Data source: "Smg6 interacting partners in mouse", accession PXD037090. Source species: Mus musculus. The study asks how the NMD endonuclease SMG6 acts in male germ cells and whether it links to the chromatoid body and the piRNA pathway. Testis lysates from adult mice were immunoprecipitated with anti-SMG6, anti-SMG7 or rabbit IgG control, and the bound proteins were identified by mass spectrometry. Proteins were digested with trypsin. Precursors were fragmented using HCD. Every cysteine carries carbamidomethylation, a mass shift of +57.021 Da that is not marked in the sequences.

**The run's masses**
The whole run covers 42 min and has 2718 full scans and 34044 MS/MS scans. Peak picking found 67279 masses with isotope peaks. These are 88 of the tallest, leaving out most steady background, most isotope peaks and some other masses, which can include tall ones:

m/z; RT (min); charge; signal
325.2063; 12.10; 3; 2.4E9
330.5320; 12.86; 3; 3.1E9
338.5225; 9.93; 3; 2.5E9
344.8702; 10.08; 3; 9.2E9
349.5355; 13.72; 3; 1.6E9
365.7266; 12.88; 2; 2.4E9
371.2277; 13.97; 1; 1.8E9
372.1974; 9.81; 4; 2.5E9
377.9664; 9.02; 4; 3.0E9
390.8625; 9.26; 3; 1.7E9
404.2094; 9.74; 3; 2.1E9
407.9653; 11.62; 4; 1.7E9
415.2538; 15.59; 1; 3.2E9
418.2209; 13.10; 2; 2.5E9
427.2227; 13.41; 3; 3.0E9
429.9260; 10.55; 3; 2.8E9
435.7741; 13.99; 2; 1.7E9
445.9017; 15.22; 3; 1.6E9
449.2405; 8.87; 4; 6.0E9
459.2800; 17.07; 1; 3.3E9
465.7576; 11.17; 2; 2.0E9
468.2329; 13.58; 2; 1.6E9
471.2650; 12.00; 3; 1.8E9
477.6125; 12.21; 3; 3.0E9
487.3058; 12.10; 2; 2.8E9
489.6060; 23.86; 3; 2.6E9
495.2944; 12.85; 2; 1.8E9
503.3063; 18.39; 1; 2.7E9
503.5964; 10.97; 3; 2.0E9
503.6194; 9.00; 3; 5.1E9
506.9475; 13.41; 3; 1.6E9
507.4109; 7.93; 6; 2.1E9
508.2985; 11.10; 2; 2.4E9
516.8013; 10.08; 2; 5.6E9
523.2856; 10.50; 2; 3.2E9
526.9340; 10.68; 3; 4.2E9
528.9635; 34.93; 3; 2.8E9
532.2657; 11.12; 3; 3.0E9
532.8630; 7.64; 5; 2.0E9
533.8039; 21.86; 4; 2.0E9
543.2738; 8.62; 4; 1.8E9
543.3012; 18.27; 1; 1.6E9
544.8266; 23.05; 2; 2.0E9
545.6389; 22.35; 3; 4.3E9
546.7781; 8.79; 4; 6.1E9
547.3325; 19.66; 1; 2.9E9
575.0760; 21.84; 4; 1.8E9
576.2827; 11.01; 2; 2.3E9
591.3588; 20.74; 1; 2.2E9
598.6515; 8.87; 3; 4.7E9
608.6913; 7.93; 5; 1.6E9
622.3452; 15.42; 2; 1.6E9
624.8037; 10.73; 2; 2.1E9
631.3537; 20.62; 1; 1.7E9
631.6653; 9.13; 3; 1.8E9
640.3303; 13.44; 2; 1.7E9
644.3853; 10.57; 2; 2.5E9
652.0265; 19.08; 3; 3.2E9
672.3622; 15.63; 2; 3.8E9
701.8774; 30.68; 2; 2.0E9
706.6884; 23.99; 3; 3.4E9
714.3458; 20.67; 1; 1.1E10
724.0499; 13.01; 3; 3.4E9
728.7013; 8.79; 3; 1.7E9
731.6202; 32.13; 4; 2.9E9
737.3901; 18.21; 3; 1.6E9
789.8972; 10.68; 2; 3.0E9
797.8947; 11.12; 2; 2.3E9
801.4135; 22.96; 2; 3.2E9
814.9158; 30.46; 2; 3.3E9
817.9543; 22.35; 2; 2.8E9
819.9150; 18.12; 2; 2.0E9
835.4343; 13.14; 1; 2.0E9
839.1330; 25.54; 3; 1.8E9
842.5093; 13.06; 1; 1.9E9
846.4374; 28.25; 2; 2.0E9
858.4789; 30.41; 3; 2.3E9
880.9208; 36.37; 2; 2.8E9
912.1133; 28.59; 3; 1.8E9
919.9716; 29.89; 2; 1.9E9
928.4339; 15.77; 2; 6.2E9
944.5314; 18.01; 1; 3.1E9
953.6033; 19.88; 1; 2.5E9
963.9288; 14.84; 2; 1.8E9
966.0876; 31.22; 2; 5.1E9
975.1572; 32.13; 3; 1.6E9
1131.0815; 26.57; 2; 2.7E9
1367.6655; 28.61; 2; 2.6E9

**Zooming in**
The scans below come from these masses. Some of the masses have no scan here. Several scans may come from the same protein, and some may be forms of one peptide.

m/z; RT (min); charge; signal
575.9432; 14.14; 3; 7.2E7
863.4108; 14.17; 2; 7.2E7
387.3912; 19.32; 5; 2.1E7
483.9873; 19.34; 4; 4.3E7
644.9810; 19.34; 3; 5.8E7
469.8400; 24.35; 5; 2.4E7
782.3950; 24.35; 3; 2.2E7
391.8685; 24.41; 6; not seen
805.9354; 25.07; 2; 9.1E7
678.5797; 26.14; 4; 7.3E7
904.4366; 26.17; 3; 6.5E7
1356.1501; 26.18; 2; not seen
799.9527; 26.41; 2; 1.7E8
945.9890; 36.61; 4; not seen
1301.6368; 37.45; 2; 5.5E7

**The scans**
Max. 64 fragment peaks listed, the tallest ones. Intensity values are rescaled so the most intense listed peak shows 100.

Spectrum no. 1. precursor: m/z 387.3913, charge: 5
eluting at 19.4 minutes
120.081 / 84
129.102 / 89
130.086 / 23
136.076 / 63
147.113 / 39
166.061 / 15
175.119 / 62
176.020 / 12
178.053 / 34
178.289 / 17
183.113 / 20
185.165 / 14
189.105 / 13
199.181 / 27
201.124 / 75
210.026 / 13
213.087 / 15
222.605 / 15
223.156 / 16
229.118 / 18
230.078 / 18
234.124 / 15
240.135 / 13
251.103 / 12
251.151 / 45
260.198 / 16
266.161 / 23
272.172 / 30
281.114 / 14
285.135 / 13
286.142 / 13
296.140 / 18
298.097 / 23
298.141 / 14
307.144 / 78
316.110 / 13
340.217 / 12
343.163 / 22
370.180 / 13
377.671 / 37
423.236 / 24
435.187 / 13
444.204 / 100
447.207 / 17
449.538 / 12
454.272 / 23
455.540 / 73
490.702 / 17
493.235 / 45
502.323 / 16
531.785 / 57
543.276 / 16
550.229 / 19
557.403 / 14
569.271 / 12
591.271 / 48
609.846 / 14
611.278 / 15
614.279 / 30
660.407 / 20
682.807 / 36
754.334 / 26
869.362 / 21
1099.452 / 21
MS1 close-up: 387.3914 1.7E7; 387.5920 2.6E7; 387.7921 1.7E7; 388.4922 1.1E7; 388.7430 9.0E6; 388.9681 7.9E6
Peptide: LNDLLHKTEDYFHCK
Posterior probability: 0.99
Source protein: Tudor domain-containing protein 7 (Tdrd7, Q8K1H1)
Fragment annotation:
120.081 / 84 = F immonium
129.102 / 89 = y1-H2O
130.086 / 23 = y1-NH3
136.076 / 63 = Y immonium
147.113 / 39 = y1
166.061 / 15 = unknown
175.119 / 62 = unknown
176.020 / 12 = unknown
178.053 / 34 = unknown
178.289 / 17 = unknown
183.113 / 20 = unknown
185.165 / 14 = unknown
189.105 / 13 = unknown
199.181 / 27 = unknown
201.124 / 75 = internal DL-CO
210.026 / 13 = unknown
213.087 / 15 = unknown
222.605 / 15 = y3^2+
223.156 / 16 = internal LH-CO
229.118 / 18 = internal DL
230.078 / 18 = internal ND
234.124 / 15 = unknown
240.135 / 13 = unknown
251.103 / 12 = unknown
251.151 / 45 = internal LH
260.198 / 16 = unknown
266.161 / 23 = internal HK
272.172 / 30 = unknown
281.114 / 14 = unknown
285.135 / 13 = internal FH
286.142 / 13 = unknown
296.140 / 18 = y4^2+
298.097 / 23 = internal HC
298.141 / 14 = unknown
307.144 / 78 = y2
316.110 / 13 = unknown
340.217 / 12 = unknown
343.163 / 22 = b3
370.180 / 13 = unknown
377.671 / 37 = y5^2+
423.236 / 24 = unknown
435.187 / 13 = y6^2+
444.204 / 100 = y3
447.207 / 17 = unknown
449.538 / 12 = unknown
454.272 / 23 = unknown
455.540 / 73 = y10^3+
490.702 / 17 = y7-H2O^2+
493.235 / 45 = y11^3+
502.323 / 16 = unknown
531.785 / 57 = unknown
543.276 / 16 = unknown
550.229 / 19 = y8^2+
557.403 / 14 = unknown
569.271 / 12 = y13^3+
591.271 / 48 = y4
609.846 / 14 = unknown
611.278 / 15 = unknown
614.279 / 30 = y9^2+
660.407 / 20 = unknown
682.807 / 36 = y10^2+
754.334 / 26 = y5
869.362 / 21 = y6
1099.452 / 21 = y8

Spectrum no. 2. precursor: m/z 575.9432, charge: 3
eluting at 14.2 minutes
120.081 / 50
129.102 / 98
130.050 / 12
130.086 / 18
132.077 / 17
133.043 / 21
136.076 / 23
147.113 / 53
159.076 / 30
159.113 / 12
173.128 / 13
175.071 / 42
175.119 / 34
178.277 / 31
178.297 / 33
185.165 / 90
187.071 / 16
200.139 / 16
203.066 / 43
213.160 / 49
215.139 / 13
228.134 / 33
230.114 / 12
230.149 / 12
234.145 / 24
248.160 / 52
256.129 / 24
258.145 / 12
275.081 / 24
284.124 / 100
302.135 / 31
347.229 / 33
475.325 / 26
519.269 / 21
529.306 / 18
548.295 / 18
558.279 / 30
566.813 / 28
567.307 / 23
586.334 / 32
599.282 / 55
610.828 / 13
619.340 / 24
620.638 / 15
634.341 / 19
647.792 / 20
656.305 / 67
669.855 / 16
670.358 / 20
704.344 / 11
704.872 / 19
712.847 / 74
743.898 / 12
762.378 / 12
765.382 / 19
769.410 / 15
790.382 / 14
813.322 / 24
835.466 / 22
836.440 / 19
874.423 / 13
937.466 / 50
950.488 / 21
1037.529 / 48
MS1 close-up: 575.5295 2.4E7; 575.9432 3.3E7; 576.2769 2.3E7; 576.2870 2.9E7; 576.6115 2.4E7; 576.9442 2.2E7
Peptide: DSVLNCSDCSIKVTK
Posterior probability: 0.99
Source protein: Tudor domain-containing protein 7 (Tdrd7, Q8K1H1)
Fragment annotation:
120.081 / 50 = unknown
129.102 / 98 = y1-H2O
130.050 / 12 = unknown
130.086 / 18 = y1-NH3
132.077 / 17 = unknown
133.043 / 21 = C(cam) immonium
136.076 / 23 = unknown
147.113 / 53 = y1
159.076 / 30 = unknown
159.113 / 12 = unknown
173.128 / 13 = unknown
175.071 / 42 = a2
175.119 / 34 = unknown
178.277 / 31 = unknown
178.297 / 33 = unknown
185.165 / 90 = internal VL-CO
187.071 / 16 = unknown
200.139 / 16 = internal LN-CO
203.066 / 43 = b2
213.160 / 49 = internal VL
215.139 / 13 = unknown
228.134 / 33 = internal LN
230.114 / 12 = unknown
230.149 / 12 = y2-H2O
234.145 / 24 = unknown
248.160 / 52 = y2
256.129 / 24 = unknown
258.145 / 12 = unknown
275.081 / 24 = internal NC
284.124 / 100 = b3-H2O
302.135 / 31 = b3
347.229 / 33 = y3
475.325 / 26 = y4
519.269 / 21 = y9^2+
529.306 / 18 = unknown
548.295 / 18 = unknown
558.279 / 30 = unknown
566.813 / 28 = unknown
567.307 / 23 = unknown
586.334 / 32 = unknown
599.282 / 55 = y10^2+
610.828 / 13 = unknown
619.340 / 24 = unknown
620.638 / 15 = unknown
634.341 / 19 = unknown
647.792 / 20 = y11-NH3^2+
656.305 / 67 = y11^2+
669.855 / 16 = unknown
670.358 / 20 = unknown
704.344 / 11 = unknown
704.872 / 19 = unknown
712.847 / 74 = y12^2+
743.898 / 12 = unknown
762.378 / 12 = y13^2+
765.382 / 19 = unknown
769.410 / 15 = unknown
790.382 / 14 = unknown
813.322 / 24 = unknown
835.466 / 22 = y7
836.440 / 19 = unknown
874.423 / 13 = unknown
937.466 / 50 = unknown
950.488 / 21 = y8
1037.529 / 48 = y9

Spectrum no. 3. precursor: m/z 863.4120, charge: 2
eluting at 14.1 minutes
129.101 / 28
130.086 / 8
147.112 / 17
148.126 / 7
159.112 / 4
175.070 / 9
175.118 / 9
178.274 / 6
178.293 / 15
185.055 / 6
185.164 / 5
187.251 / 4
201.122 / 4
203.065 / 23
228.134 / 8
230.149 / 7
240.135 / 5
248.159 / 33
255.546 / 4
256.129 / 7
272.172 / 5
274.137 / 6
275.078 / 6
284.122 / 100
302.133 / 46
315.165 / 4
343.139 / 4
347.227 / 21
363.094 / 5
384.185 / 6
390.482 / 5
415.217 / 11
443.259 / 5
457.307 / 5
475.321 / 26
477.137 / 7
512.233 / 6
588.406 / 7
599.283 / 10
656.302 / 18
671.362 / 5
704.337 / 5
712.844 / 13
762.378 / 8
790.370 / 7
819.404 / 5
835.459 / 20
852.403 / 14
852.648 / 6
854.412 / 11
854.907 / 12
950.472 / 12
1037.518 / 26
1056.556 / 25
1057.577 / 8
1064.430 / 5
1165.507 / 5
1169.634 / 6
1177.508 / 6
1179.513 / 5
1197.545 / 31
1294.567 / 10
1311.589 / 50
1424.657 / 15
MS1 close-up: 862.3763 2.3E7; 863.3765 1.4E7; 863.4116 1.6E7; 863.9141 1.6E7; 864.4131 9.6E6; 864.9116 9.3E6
The same neutral mass as scan 2, at another charge and at about the same time. Shared peaks include scan 2's y3, y4, y7, y9, y10^2+, y11^2+, y12^2+ and y13^2+.
Peptide: DSVLNCSDCSIKVTK
Posterior probability: 0.99
Source protein: Tudor domain-containing protein 7 (Tdrd7, Q8K1H1)
Fragment annotation:
129.101 / 28 = y1-H2O
130.086 / 8 = y1-NH3
147.112 / 17 = y1
148.126 / 7 = unknown
159.112 / 4 = unknown
175.070 / 9 = a2
175.118 / 9 = unknown
178.274 / 6 = unknown
178.293 / 15 = unknown
185.055 / 6 = b2-H2O
185.164 / 5 = unknown
187.251 / 4 = unknown
201.122 / 4 = internal SI
203.065 / 23 = b2
228.134 / 8 = internal LN
230.149 / 7 = y2-H2O
240.135 / 5 = unknown
248.159 / 33 = y2
255.546 / 4 = unknown
256.129 / 7 = unknown
272.172 / 5 = unknown
274.137 / 6 = a3
275.078 / 6 = internal NC
284.122 / 100 = b3-H2O
302.133 / 46 = b3
315.165 / 4 = unknown
343.139 / 4 = unknown
347.227 / 21 = y3
363.094 / 5 = internal CSD
384.185 / 6 = unknown
390.482 / 5 = unknown
415.217 / 11 = b4
443.259 / 5 = unknown
457.307 / 5 = y4-H2O
475.321 / 26 = y4
477.137 / 7 = internal NCSD
512.233 / 6 = b5-NH3
588.406 / 7 = y5
599.283 / 10 = y10^2+
656.302 / 18 = y11^2+
671.362 / 5 = unknown
704.337 / 5 = y12-NH3^2+
712.844 / 13 = y12^2+
762.378 / 8 = y13^2+
790.370 / 7 = unknown
819.404 / 5 = unknown
835.459 / 20 = y7
852.403 / 14 = unknown
852.648 / 6 = unknown
854.412 / 11 = unknown
854.907 / 12 = unknown
950.472 / 12 = unknown
1037.518 / 26 = y9
1056.556 / 25 = unknown
1057.577 / 8 = unknown
1064.430 / 5 = unknown
1165.507 / 5 = unknown
1169.634 / 6 = unknown
1177.508 / 6 = unknown
1179.513 / 5 = unknown
1197.545 / 31 = y10
1294.567 / 10 = y11-NH3
1311.589 / 50 = y11
1424.657 / 15 = unknown

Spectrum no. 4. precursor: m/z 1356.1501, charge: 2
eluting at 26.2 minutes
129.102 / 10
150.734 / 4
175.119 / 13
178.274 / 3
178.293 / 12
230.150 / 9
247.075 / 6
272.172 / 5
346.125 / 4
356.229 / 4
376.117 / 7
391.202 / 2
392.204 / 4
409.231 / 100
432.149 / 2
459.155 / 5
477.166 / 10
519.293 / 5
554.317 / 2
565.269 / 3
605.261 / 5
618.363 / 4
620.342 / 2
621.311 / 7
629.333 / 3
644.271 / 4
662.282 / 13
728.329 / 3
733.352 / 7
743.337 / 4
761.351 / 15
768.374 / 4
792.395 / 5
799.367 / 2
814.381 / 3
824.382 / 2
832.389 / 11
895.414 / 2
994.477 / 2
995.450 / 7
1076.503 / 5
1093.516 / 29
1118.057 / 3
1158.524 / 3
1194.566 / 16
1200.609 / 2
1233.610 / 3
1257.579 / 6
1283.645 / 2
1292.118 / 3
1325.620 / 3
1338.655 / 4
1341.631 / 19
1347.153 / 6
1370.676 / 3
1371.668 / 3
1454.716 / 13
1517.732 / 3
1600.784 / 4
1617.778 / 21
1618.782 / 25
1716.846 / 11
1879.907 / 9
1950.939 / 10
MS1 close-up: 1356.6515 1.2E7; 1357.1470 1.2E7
Peptide: MDETKGVAYVYLFTPNNFPDPHR
Posterior probability: 0.99
Source protein: Tudor domain-containing protein 7 (Tdrd7, Q8K1H1)
Fragment annotation:
129.102 / 10 = unknown
150.734 / 4 = unknown
175.119 / 13 = y1
178.274 / 3 = unknown
178.293 / 12 = unknown
230.150 / 9 = internal TK
247.075 / 6 = b2
272.172 / 5 = unknown
346.125 / 4 = internal DET
356.229 / 4 = internal KGVA
376.117 / 7 = b3
391.202 / 2 = unknown
392.204 / 4 = y3-NH3
409.231 / 100 = y3
432.149 / 2 = unknown
459.155 / 5 = b4-H2O
477.166 / 10 = b4
519.293 / 5 = unknown
554.317 / 2 = unknown
565.269 / 3 = unknown
605.261 / 5 = b5
618.363 / 4 = unknown
620.342 / 2 = unknown
621.311 / 7 = y5
629.333 / 3 = unknown
644.271 / 4 = b6-H2O
662.282 / 13 = b6
728.329 / 3 = unknown
733.352 / 7 = a7
743.337 / 4 = b7-H2O
761.351 / 15 = b7
768.374 / 4 = y6
792.395 / 5 = unknown
799.367 / 2 = unknown
814.381 / 3 = b8-H2O
824.382 / 2 = unknown
832.389 / 11 = b8
895.414 / 2 = unknown
994.477 / 2 = unknown
995.450 / 7 = b9
1076.503 / 5 = b10-H2O
1093.516 / 29 = y9
1118.057 / 3 = unknown
1158.524 / 3 = unknown
1194.566 / 16 = y10
1200.609 / 2 = unknown
1233.610 / 3 = unknown
1257.579 / 6 = b11
1283.645 / 2 = unknown
1292.118 / 3 = unknown
1325.620 / 3 = unknown
1338.655 / 4 = unknown
1341.631 / 19 = y11
1347.153 / 6 = prec-H2O^2+
1370.676 / 3 = b12
1371.668 / 3 = b12 iso1
1454.716 / 13 = y12
1517.732 / 3 = b13
1600.784 / 4 = b14-H2O
1617.778 / 21 = y13
1618.782 / 25 = b14
1716.846 / 11 = y14
1879.907 / 9 = y15
1950.939 / 10 = y16

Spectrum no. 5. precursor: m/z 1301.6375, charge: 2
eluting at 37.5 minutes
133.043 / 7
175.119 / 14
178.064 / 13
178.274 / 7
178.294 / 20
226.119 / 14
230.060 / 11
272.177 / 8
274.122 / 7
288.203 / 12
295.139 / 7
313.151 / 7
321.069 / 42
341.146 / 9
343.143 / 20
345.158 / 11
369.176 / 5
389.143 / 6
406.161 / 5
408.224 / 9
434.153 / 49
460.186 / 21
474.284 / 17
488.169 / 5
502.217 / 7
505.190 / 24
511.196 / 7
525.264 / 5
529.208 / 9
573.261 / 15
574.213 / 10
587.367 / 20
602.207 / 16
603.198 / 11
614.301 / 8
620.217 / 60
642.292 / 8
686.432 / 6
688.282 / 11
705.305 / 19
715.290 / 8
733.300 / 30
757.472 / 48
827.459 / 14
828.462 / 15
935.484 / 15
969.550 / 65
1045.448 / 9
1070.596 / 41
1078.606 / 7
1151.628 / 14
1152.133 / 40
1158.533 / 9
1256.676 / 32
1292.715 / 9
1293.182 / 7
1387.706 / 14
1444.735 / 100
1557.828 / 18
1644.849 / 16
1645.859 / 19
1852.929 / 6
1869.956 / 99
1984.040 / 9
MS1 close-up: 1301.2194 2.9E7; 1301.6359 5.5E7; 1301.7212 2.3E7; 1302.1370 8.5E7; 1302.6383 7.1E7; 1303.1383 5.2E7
Peptide: CCLADLPQSIGMWTPDAVLWLR
Posterior probability: 0.99
Source protein: Tudor domain-containing protein 7 (Tdrd7, Q8K1H1)
Fragment annotation:
133.043 / 7 = a1
175.119 / 14 = y1
178.064 / 13 = unknown
178.274 / 7 = unknown
178.294 / 20 = unknown
226.119 / 14 = internal PQ
230.060 / 11 = unknown
272.177 / 8 = unknown
274.122 / 7 = internal CL
288.203 / 12 = y2
295.139 / 7 = internal PQS-H2O
313.151 / 7 = internal PQS
321.069 / 42 = b2
341.146 / 9 = unknown
343.143 / 20 = unknown
345.158 / 11 = internal CLA
369.176 / 5 = unknown
389.143 / 6 = unknown
406.161 / 5 = a3
408.224 / 9 = unknown
434.153 / 49 = b3
460.186 / 21 = internal CLAD
474.284 / 17 = y3
488.169 / 5 = unknown
502.217 / 7 = unknown
505.190 / 24 = b4
511.196 / 7 = unknown
525.264 / 5 = unknown
529.208 / 9 = unknown
573.261 / 15 = unknown
574.213 / 10 = unknown
587.367 / 20 = y4
602.207 / 16 = b5-H2O
603.198 / 11 = unknown
614.301 / 8 = internal PQSIGM
620.217 / 60 = b5
642.292 / 8 = unknown
686.432 / 6 = y5
688.282 / 11 = unknown
705.305 / 19 = a6
715.290 / 8 = b6-H2O
733.300 / 30 = b6
757.472 / 48 = y6
827.459 / 14 = unknown
828.462 / 15 = unknown
935.484 / 15 = y16^2+
969.550 / 65 = y8
1045.448 / 9 = b9
1070.596 / 41 = y9
1078.606 / 7 = unknown
1151.628 / 14 = unknown
1152.133 / 40 = unknown
1158.533 / 9 = b10
1256.676 / 32 = y10
1292.715 / 9 = unknown
1293.182 / 7 = unknown
1387.706 / 14 = y11
1444.735 / 100 = y12
1557.828 / 18 = y13
1644.849 / 16 = y14
1645.859 / 19 = y14 iso1
1852.929 / 6 = y16-NH3
1869.956 / 99 = y16
1984.040 / 9 = unknown

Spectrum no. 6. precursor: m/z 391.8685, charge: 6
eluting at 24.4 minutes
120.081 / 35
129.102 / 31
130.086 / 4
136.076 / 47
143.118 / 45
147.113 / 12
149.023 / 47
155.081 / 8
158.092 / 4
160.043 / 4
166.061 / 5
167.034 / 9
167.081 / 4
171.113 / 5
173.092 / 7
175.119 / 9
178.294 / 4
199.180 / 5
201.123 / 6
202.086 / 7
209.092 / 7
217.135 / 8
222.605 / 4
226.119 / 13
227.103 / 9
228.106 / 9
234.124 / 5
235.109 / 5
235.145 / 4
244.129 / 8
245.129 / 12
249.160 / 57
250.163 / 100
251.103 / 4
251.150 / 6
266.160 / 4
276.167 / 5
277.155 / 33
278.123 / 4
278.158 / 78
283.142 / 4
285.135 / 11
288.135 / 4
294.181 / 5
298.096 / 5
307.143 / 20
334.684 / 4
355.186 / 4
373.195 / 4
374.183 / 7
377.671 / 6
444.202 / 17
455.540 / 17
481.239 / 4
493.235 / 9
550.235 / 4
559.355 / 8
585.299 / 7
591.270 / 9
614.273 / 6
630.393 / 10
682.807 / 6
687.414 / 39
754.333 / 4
Peptide: GLNKLNDLLHKTEDYFHCK with an M+1 precursor
Posterior probability: 0.99
Source protein: Tudor domain-containing protein 7 (Tdrd7, Q8K1H1)
Fragment annotation:
120.081 / 35 = F immonium
129.102 / 31 = y1-H2O
130.086 / 4 = y1-NH3
136.076 / 47 = Y immonium
143.118 / 45 = a2
147.113 / 12 = y1
149.023 / 47 = unknown
155.081 / 8 = unknown
158.092 / 4 = unknown
160.043 / 4 = unknown
166.061 / 5 = unknown
167.034 / 9 = unknown
167.081 / 4 = unknown
171.113 / 5 = b2
173.092 / 7 = unknown
175.119 / 9 = unknown
178.294 / 4 = unknown
199.180 / 5 = unknown
201.123 / 6 = unknown
202.086 / 7 = unknown
209.092 / 7 = unknown
217.135 / 8 = unknown
222.605 / 4 = y3^2+
226.119 / 13 = unknown
227.103 / 9 = unknown
228.106 / 9 = unknown
234.124 / 5 = unknown
235.109 / 5 = unknown
235.145 / 4 = unknown
244.129 / 8 = unknown
245.129 / 12 = unknown
249.160 / 57 = unknown
250.163 / 100 = unknown
251.103 / 4 = unknown
251.150 / 6 = unknown
266.160 / 4 = unknown
276.167 / 5 = unknown
277.155 / 33 = unknown
278.123 / 4 = unknown
278.158 / 78 = unknown
283.142 / 4 = unknown
285.135 / 11 = unknown
288.135 / 4 = unknown
294.181 / 5 = unknown
298.096 / 5 = unknown
307.143 / 20 = y2
334.684 / 4 = unknown
355.186 / 4 = unknown
373.195 / 4 = unknown
374.183 / 7 = unknown
377.671 / 6 = y5^2+
444.202 / 17 = y3
455.540 / 17 = y10^3+
481.239 / 4 = unknown
493.235 / 9 = y11^3+
550.235 / 4 = y8^2+
559.355 / 8 = unknown
585.299 / 7 = unknown
591.270 / 9 = y4
614.273 / 6 = y9^2+
630.393 / 10 = unknown
682.807 / 6 = y10^2+
687.414 / 39 = unknown
754.333 / 4 = y5

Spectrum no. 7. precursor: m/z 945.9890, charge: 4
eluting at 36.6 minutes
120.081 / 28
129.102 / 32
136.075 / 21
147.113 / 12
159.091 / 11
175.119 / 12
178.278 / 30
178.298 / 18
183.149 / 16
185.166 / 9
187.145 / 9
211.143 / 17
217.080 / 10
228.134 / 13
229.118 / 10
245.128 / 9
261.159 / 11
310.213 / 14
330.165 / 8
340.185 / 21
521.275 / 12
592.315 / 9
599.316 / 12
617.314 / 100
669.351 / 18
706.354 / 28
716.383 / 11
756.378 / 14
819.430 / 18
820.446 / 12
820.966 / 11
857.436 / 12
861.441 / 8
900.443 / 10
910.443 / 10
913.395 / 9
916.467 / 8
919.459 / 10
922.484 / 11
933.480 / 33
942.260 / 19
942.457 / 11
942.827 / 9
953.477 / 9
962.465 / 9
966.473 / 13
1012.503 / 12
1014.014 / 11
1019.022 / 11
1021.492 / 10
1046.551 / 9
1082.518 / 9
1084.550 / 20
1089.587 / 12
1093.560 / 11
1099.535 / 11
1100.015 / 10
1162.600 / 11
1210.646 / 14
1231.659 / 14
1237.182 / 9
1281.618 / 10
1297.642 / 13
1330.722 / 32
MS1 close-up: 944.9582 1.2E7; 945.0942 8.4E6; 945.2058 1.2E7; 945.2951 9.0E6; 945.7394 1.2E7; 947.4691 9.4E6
Peptide: IFAVEILDKSDVPLVVLYDTSGEDDININATCLK with an M+1 precursor
Posterior probability: 0.90
Source protein: Tudor domain-containing protein 7 (Tdrd7, Q8K1H1)
Fragment annotation:
120.081 / 28 = F immonium
129.102 / 32 = y1-H2O
136.075 / 21 = Y immonium
147.113 / 12 = y1
159.091 / 11 = unknown
175.119 / 12 = unknown
178.278 / 30 = unknown
178.298 / 18 = unknown
183.149 / 16 = unknown
185.166 / 9 = unknown
187.145 / 9 = unknown
211.143 / 17 = unknown
217.080 / 10 = unknown
228.134 / 13 = unknown
229.118 / 10 = unknown
245.128 / 9 = unknown
261.159 / 11 = b2
310.213 / 14 = internal VPL
330.165 / 8 = unknown
340.185 / 21 = unknown
521.275 / 12 = y4
592.315 / 9 = y5
599.316 / 12 = unknown
617.314 / 100 = unknown
669.351 / 18 = unknown
706.354 / 28 = y6
716.383 / 11 = unknown
756.378 / 14 = unknown
819.430 / 18 = y7
820.446 / 12 = unknown
820.966 / 11 = unknown
857.436 / 12 = unknown
861.441 / 8 = unknown
900.443 / 10 = unknown
910.443 / 10 = unknown
913.395 / 9 = unknown
916.467 / 8 = y8-NH3
919.459 / 10 = unknown
922.484 / 11 = unknown
933.480 / 33 = y8
942.260 / 19 = unknown
942.457 / 11 = unknown
942.827 / 9 = unknown
953.477 / 9 = unknown
962.465 / 9 = unknown
966.473 / 13 = unknown
1012.503 / 12 = unknown
1014.014 / 11 = unknown
1019.022 / 11 = unknown
1021.492 / 10 = unknown
1046.551 / 9 = y9
1082.518 / 9 = unknown
1084.550 / 20 = unknown
1089.587 / 12 = unknown
1093.560 / 11 = unknown
1099.535 / 11 = unknown
1100.015 / 10 = unknown
1162.600 / 11 = unknown
1210.646 / 14 = unknown
1231.659 / 14 = b11
1237.182 / 9 = unknown
1281.618 / 10 = unknown
1297.642 / 13 = unknown
1330.722 / 32 = b12

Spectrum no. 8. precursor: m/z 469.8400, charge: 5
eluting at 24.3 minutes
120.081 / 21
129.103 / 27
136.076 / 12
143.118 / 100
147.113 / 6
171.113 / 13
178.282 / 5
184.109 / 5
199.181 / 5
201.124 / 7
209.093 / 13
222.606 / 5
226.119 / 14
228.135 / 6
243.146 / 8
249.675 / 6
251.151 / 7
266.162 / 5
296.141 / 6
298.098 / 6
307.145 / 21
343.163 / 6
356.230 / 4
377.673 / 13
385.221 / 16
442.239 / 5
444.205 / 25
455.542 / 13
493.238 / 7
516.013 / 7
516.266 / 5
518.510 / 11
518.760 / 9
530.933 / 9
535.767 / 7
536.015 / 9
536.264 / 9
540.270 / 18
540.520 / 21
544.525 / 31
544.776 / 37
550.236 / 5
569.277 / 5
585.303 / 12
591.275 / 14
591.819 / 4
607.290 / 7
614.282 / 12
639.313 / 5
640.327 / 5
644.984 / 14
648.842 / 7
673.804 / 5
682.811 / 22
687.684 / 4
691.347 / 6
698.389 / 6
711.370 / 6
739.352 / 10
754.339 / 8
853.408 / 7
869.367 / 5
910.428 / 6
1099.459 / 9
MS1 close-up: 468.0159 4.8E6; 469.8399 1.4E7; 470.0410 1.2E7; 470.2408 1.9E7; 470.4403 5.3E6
Against scan 1, the neutral mass is about 412.24 Da heavier. Shared peaks include scan 1's y6, y8, y8^2+, y9^2+, y10^2+, y10^3+, y11^3+ and y13^3+.
Peptide: GLNKLNDLLHKTEDYFHCK
Posterior probability: 0.99
Source protein: Tudor domain-containing protein 7 (Tdrd7, Q8K1H1)
Fragment annotation:
120.081 / 21 = F immonium
129.103 / 27 = y1-H2O
136.076 / 12 = Y immonium
143.118 / 100 = a2
147.113 / 6 = y1
171.113 / 13 = b2
178.282 / 5 = unknown
184.109 / 5 = unknown
199.181 / 5 = unknown
201.124 / 7 = unknown
209.093 / 13 = unknown
222.606 / 5 = y3^2+
226.119 / 14 = unknown
228.135 / 6 = internal LN
243.146 / 8 = internal NK
249.675 / 6 = unknown
251.151 / 7 = internal LH
266.162 / 5 = internal HK
296.141 / 6 = y4^2+
298.098 / 6 = internal HC
307.145 / 21 = y2
343.163 / 6 = internal LND
356.230 / 4 = internal LNK
377.673 / 13 = y5^2+
385.221 / 16 = unknown
442.239 / 5 = unknown
444.205 / 25 = y3
455.542 / 13 = y10^3+
493.238 / 7 = y11^3+
516.013 / 7 = unknown
516.266 / 5 = unknown
518.510 / 11 = unknown
518.760 / 9 = unknown
530.933 / 9 = y12^3+
535.767 / 7 = unknown
536.015 / 9 = unknown
536.264 / 9 = unknown
540.270 / 18 = unknown
540.520 / 21 = unknown
544.525 / 31 = unknown
544.776 / 37 = unknown
550.236 / 5 = y8^2+
569.277 / 5 = y13^3+
585.303 / 12 = unknown
591.275 / 14 = y4
591.819 / 4 = unknown
607.290 / 7 = y14^3+
614.282 / 12 = y9^2+
639.313 / 5 = unknown
640.327 / 5 = unknown
644.984 / 14 = y15^3+
648.842 / 7 = unknown
673.804 / 5 = y10-H2O^2+
682.811 / 22 = y10^2+
687.684 / 4 = y16^3+
691.347 / 6 = unknown
698.389 / 6 = unknown
711.370 / 6 = unknown
739.352 / 10 = y11^2+
754.339 / 8 = y5
853.408 / 7 = y13^2+
869.367 / 5 = y6
910.428 / 6 = y14^2+
1099.459 / 9 = y8

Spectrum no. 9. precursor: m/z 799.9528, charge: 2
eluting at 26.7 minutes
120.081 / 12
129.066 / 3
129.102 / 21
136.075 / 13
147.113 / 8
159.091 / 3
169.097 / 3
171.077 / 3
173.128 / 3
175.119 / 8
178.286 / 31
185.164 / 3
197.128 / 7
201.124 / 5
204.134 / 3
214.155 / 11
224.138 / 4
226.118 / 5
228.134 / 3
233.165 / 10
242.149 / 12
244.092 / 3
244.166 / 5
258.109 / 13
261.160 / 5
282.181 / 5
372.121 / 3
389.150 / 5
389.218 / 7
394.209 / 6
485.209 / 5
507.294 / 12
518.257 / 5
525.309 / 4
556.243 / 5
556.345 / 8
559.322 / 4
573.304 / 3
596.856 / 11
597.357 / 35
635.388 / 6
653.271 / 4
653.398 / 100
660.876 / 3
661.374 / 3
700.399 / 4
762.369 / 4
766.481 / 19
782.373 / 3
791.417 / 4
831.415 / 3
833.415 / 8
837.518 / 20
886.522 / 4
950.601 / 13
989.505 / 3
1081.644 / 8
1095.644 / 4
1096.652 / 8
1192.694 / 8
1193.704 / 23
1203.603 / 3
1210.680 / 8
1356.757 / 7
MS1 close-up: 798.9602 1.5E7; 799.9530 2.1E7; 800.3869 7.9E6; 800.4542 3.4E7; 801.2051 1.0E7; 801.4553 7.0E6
Peptide: FLQEMLAIPPQAIK
Posterior probability: 0.99
Source protein: Tudor domain-containing protein 7 (Tdrd7, Q8K1H1)
Fragment annotation:
120.081 / 12 = F immonium
129.066 / 3 = unknown
129.102 / 21 = y1-H2O
136.075 / 13 = unknown
147.113 / 8 = y1
159.091 / 3 = unknown
169.097 / 3 = unknown
171.077 / 3 = unknown
173.128 / 3 = unknown
175.119 / 8 = unknown
178.286 / 31 = unknown
185.164 / 3 = unknown
197.128 / 7 = unknown
201.124 / 5 = unknown
204.134 / 3 = unknown
214.155 / 11 = internal LQ-CO
224.138 / 4 = unknown
226.118 / 5 = internal PQ
228.134 / 3 = unknown
233.165 / 10 = a2
242.149 / 12 = internal LQ
244.092 / 3 = unknown
244.166 / 5 = unknown
258.109 / 13 = internal QE
261.160 / 5 = b2
282.181 / 5 = internal AIP
372.121 / 3 = unknown
389.150 / 5 = internal QEM
389.218 / 7 = b3
394.209 / 6 = internal PPQA
485.209 / 5 = unknown
507.294 / 12 = internal PPQAI
518.257 / 5 = b4
525.309 / 4 = unknown
556.243 / 5 = unknown
556.345 / 8 = y5
559.322 / 4 = unknown
573.304 / 3 = unknown
596.856 / 11 = unknown
597.357 / 35 = unknown
635.388 / 6 = unknown
653.271 / 4 = unknown
653.398 / 100 = y6
660.876 / 3 = y12-H2O^2+
661.374 / 3 = y12-H2O^2+ iso1
700.399 / 4 = unknown
762.369 / 4 = unknown
766.481 / 19 = y7
782.373 / 3 = unknown
791.417 / 4 = unknown
831.415 / 3 = unknown
833.415 / 8 = b7
837.518 / 20 = y8
886.522 / 4 = unknown
950.601 / 13 = y9
989.505 / 3 = unknown
1081.644 / 8 = y10
1095.644 / 4 = unknown
1096.652 / 8 = unknown
1192.694 / 8 = unknown
1193.704 / 23 = unknown
1203.603 / 3 = unknown
1210.680 / 8 = y11
1356.757 / 7 = unknown

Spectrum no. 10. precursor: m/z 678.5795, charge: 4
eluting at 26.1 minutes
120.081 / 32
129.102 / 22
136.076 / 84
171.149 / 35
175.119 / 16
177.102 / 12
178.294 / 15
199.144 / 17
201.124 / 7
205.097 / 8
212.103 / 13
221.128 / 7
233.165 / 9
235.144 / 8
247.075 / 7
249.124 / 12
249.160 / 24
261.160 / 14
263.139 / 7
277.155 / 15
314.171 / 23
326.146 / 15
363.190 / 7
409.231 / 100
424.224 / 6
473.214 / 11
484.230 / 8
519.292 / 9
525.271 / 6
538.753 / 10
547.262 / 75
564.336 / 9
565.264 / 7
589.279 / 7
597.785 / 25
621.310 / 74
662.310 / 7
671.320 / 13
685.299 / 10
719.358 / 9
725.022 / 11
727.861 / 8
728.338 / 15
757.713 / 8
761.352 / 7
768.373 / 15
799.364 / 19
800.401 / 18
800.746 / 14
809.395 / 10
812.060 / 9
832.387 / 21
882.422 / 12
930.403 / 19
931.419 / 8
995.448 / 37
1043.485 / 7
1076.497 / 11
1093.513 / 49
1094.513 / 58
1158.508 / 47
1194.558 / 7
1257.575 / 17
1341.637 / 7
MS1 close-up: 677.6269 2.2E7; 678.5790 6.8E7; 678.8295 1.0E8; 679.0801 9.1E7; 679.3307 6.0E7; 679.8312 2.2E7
Same neutral mass as scan 4, at another charge and at about the same time. Shared peaks include scan 4's b11, y1, y3, y5, y6, y9, y10 and y11.
Peptide: MDETKGVAYVYLFTPNNFPDPHR
Posterior probability: 0.99
Source protein: Tudor domain-containing protein 7 (Tdrd7, Q8K1H1)
Fragment annotation:
120.081 / 32 = F immonium
129.102 / 22 = unknown
136.076 / 84 = Y immonium
171.149 / 35 = unknown
175.119 / 16 = y1
177.102 / 12 = unknown
178.294 / 15 = unknown
199.144 / 17 = unknown
201.124 / 7 = unknown
205.097 / 8 = unknown
212.103 / 13 = internal PN
221.128 / 7 = internal FT-CO
233.165 / 9 = internal LF-CO
235.144 / 8 = internal YV-CO
247.075 / 7 = b2
249.124 / 12 = internal FT
249.160 / 24 = internal YL-CO
261.160 / 14 = internal LF
263.139 / 7 = internal YV
277.155 / 15 = internal YL
314.171 / 23 = unknown
326.146 / 15 = internal PNN
363.190 / 7 = unknown
409.231 / 100 = y3
424.224 / 6 = internal YLF
473.214 / 11 = internal PNNF
484.230 / 8 = unknown
519.292 / 9 = unknown
525.271 / 6 = internal YLFT
538.753 / 10 = b10-H2O^2+
547.262 / 75 = y9^2+
564.336 / 9 = unknown
565.264 / 7 = unknown
589.279 / 7 = y10-NH3^2+
597.785 / 25 = y10^2+
621.310 / 74 = y5
662.310 / 7 = y11-H2O^2+
671.320 / 13 = y11^2+
685.299 / 10 = internal PNNFPD
719.358 / 9 = unknown
725.022 / 11 = unknown
727.861 / 8 = y12^2+
728.338 / 15 = unknown
757.713 / 8 = unknown
761.352 / 7 = b7
768.373 / 15 = y6
799.364 / 19 = unknown
800.401 / 18 = unknown
800.746 / 14 = unknown
809.395 / 10 = y13^2+
812.060 / 9 = unknown
832.387 / 21 = b8
882.422 / 12 = y7
930.403 / 19 = unknown
931.419 / 8 = unknown
995.448 / 37 = b9
1043.485 / 7 = unknown
1076.497 / 11 = b10-H2O
1093.513 / 49 = y9
1094.513 / 58 = b10
1158.508 / 47 = unknown
1194.558 / 7 = y10
1257.575 / 17 = b11
1341.637 / 7 = y11
Apparently also in the isolation window: VVDLMAYMASKE, charge 2, m/z 678.83; its peaks: 199.144 = b2, 314.171 = b3, 363.190 = y3, 565.264 = y5, 799.364 = y7, 930.403 = y8, 1043.485 = y9

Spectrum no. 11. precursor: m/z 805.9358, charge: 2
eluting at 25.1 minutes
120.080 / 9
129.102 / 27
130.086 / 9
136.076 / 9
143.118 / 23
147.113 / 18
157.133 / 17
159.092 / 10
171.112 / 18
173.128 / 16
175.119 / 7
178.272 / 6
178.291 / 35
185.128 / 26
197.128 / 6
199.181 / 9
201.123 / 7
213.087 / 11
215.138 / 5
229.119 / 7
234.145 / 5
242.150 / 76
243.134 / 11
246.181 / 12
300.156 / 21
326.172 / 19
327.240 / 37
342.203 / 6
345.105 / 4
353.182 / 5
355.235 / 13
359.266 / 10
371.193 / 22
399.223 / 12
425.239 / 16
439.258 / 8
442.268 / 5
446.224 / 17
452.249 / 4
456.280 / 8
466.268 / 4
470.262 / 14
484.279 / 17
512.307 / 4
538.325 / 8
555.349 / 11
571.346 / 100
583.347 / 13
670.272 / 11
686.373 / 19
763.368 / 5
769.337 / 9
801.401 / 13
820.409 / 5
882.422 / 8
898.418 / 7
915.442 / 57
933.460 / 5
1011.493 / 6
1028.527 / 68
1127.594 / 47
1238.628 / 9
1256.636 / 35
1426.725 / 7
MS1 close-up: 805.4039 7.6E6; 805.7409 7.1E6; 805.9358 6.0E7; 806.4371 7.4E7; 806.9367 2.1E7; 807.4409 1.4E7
Peptide: LAGLEVLNDDPDLVK
Posterior probability: 0.99
Source protein: Tudor domain-containing protein 7 (Tdrd7, Q8K1H1)
Fragment annotation:
120.080 / 9 = unknown
129.102 / 27 = y1-H2O
130.086 / 9 = y1-NH3
136.076 / 9 = unknown
143.118 / 23 = internal GL-CO
147.113 / 18 = y1
157.133 / 17 = a2
159.092 / 10 = unknown
171.112 / 18 = internal GL
173.128 / 16 = unknown
175.119 / 7 = unknown
178.272 / 6 = unknown
178.291 / 35 = unknown
185.128 / 26 = b2
197.128 / 6 = unknown
199.181 / 9 = unknown
201.123 / 7 = internal EV-CO
213.087 / 11 = internal DP
215.138 / 5 = internal LE-CO
229.119 / 7 = internal EV
234.145 / 5 = unknown
242.150 / 76 = b3
243.134 / 11 = internal LE
246.181 / 12 = y2
300.156 / 21 = internal GLE
326.172 / 19 = internal PDL
327.240 / 37 = a4
342.203 / 6 = internal LEV
345.105 / 4 = internal NDD
353.182 / 5 = unknown
355.235 / 13 = b4
359.266 / 10 = y3
371.193 / 22 = internal AGLE
399.223 / 12 = internal GLEV
425.239 / 16 = internal PDLV
439.258 / 8 = unknown
442.268 / 5 = unknown
446.224 / 17 = unknown
452.249 / 4 = unknown
456.280 / 8 = y4-H2O
466.268 / 4 = b5-H2O
470.262 / 14 = unknown
484.279 / 17 = b5
512.307 / 4 = unknown
538.325 / 8 = unknown
555.349 / 11 = a6
571.346 / 100 = y5
583.347 / 13 = b6
670.272 / 11 = unknown
686.373 / 19 = y6
763.368 / 5 = unknown
769.337 / 9 = unknown
801.401 / 13 = y7
820.409 / 5 = unknown
882.422 / 8 = unknown
898.418 / 7 = y8-NH3
915.442 / 57 = y8
933.460 / 5 = unknown
1011.493 / 6 = y9-NH3
1028.527 / 68 = y9
1127.594 / 47 = y10
1238.628 / 9 = y11-H2O
1256.636 / 35 = y11
1426.725 / 7 = unknown

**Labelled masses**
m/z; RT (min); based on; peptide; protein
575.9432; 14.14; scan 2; DSVLNCSDCSIKVTK; Tdrd7
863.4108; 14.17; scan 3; DSVLNCSDCSIKVTK; Tdrd7
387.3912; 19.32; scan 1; LNDLLHKTEDYFHCK; Tdrd7
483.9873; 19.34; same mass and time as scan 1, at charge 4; LNDLLHKTEDYFHCK; Tdrd7
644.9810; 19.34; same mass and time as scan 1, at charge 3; LNDLLHKTEDYFHCK; Tdrd7
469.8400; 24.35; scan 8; GLNKLNDLLHKTEDYFHCK; Tdrd7
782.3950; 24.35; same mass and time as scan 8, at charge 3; GLNKLNDLLHKTEDYFHCK; Tdrd7
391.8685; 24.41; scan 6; GLNKLNDLLHKTEDYFHCK with an M+1 precursor; Tdrd7
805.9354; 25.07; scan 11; LAGLEVLNDDPDLVK; Tdrd7
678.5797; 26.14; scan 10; MDETKGVAYVYLFTPNNFPDPHR; Tdrd7
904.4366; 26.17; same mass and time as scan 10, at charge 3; MDETKGVAYVYLFTPNNFPDPHR; Tdrd7
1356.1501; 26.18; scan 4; MDETKGVAYVYLFTPNNFPDPHR; Tdrd7
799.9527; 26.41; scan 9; FLQEMLAIPPQAIK; Tdrd7
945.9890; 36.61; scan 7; IFAVEILDKSDVPLVVLYDTSGEDDININATCLK with an M+1 precursor; Tdrd7
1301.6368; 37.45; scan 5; CCLADLPQSIGMWTPDAVLWLR; Tdrd7

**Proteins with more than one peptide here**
- Scans 1, 2, 3, 4, 5, 6, 7, 8, 9, 10 and 11: 8 peptides of Tudor domain-containing protein 7 (Tdrd7, Q8K1H1). These scans cover residues 567-581, 591-624, 663-681 and 745-818 of its 1086 residues.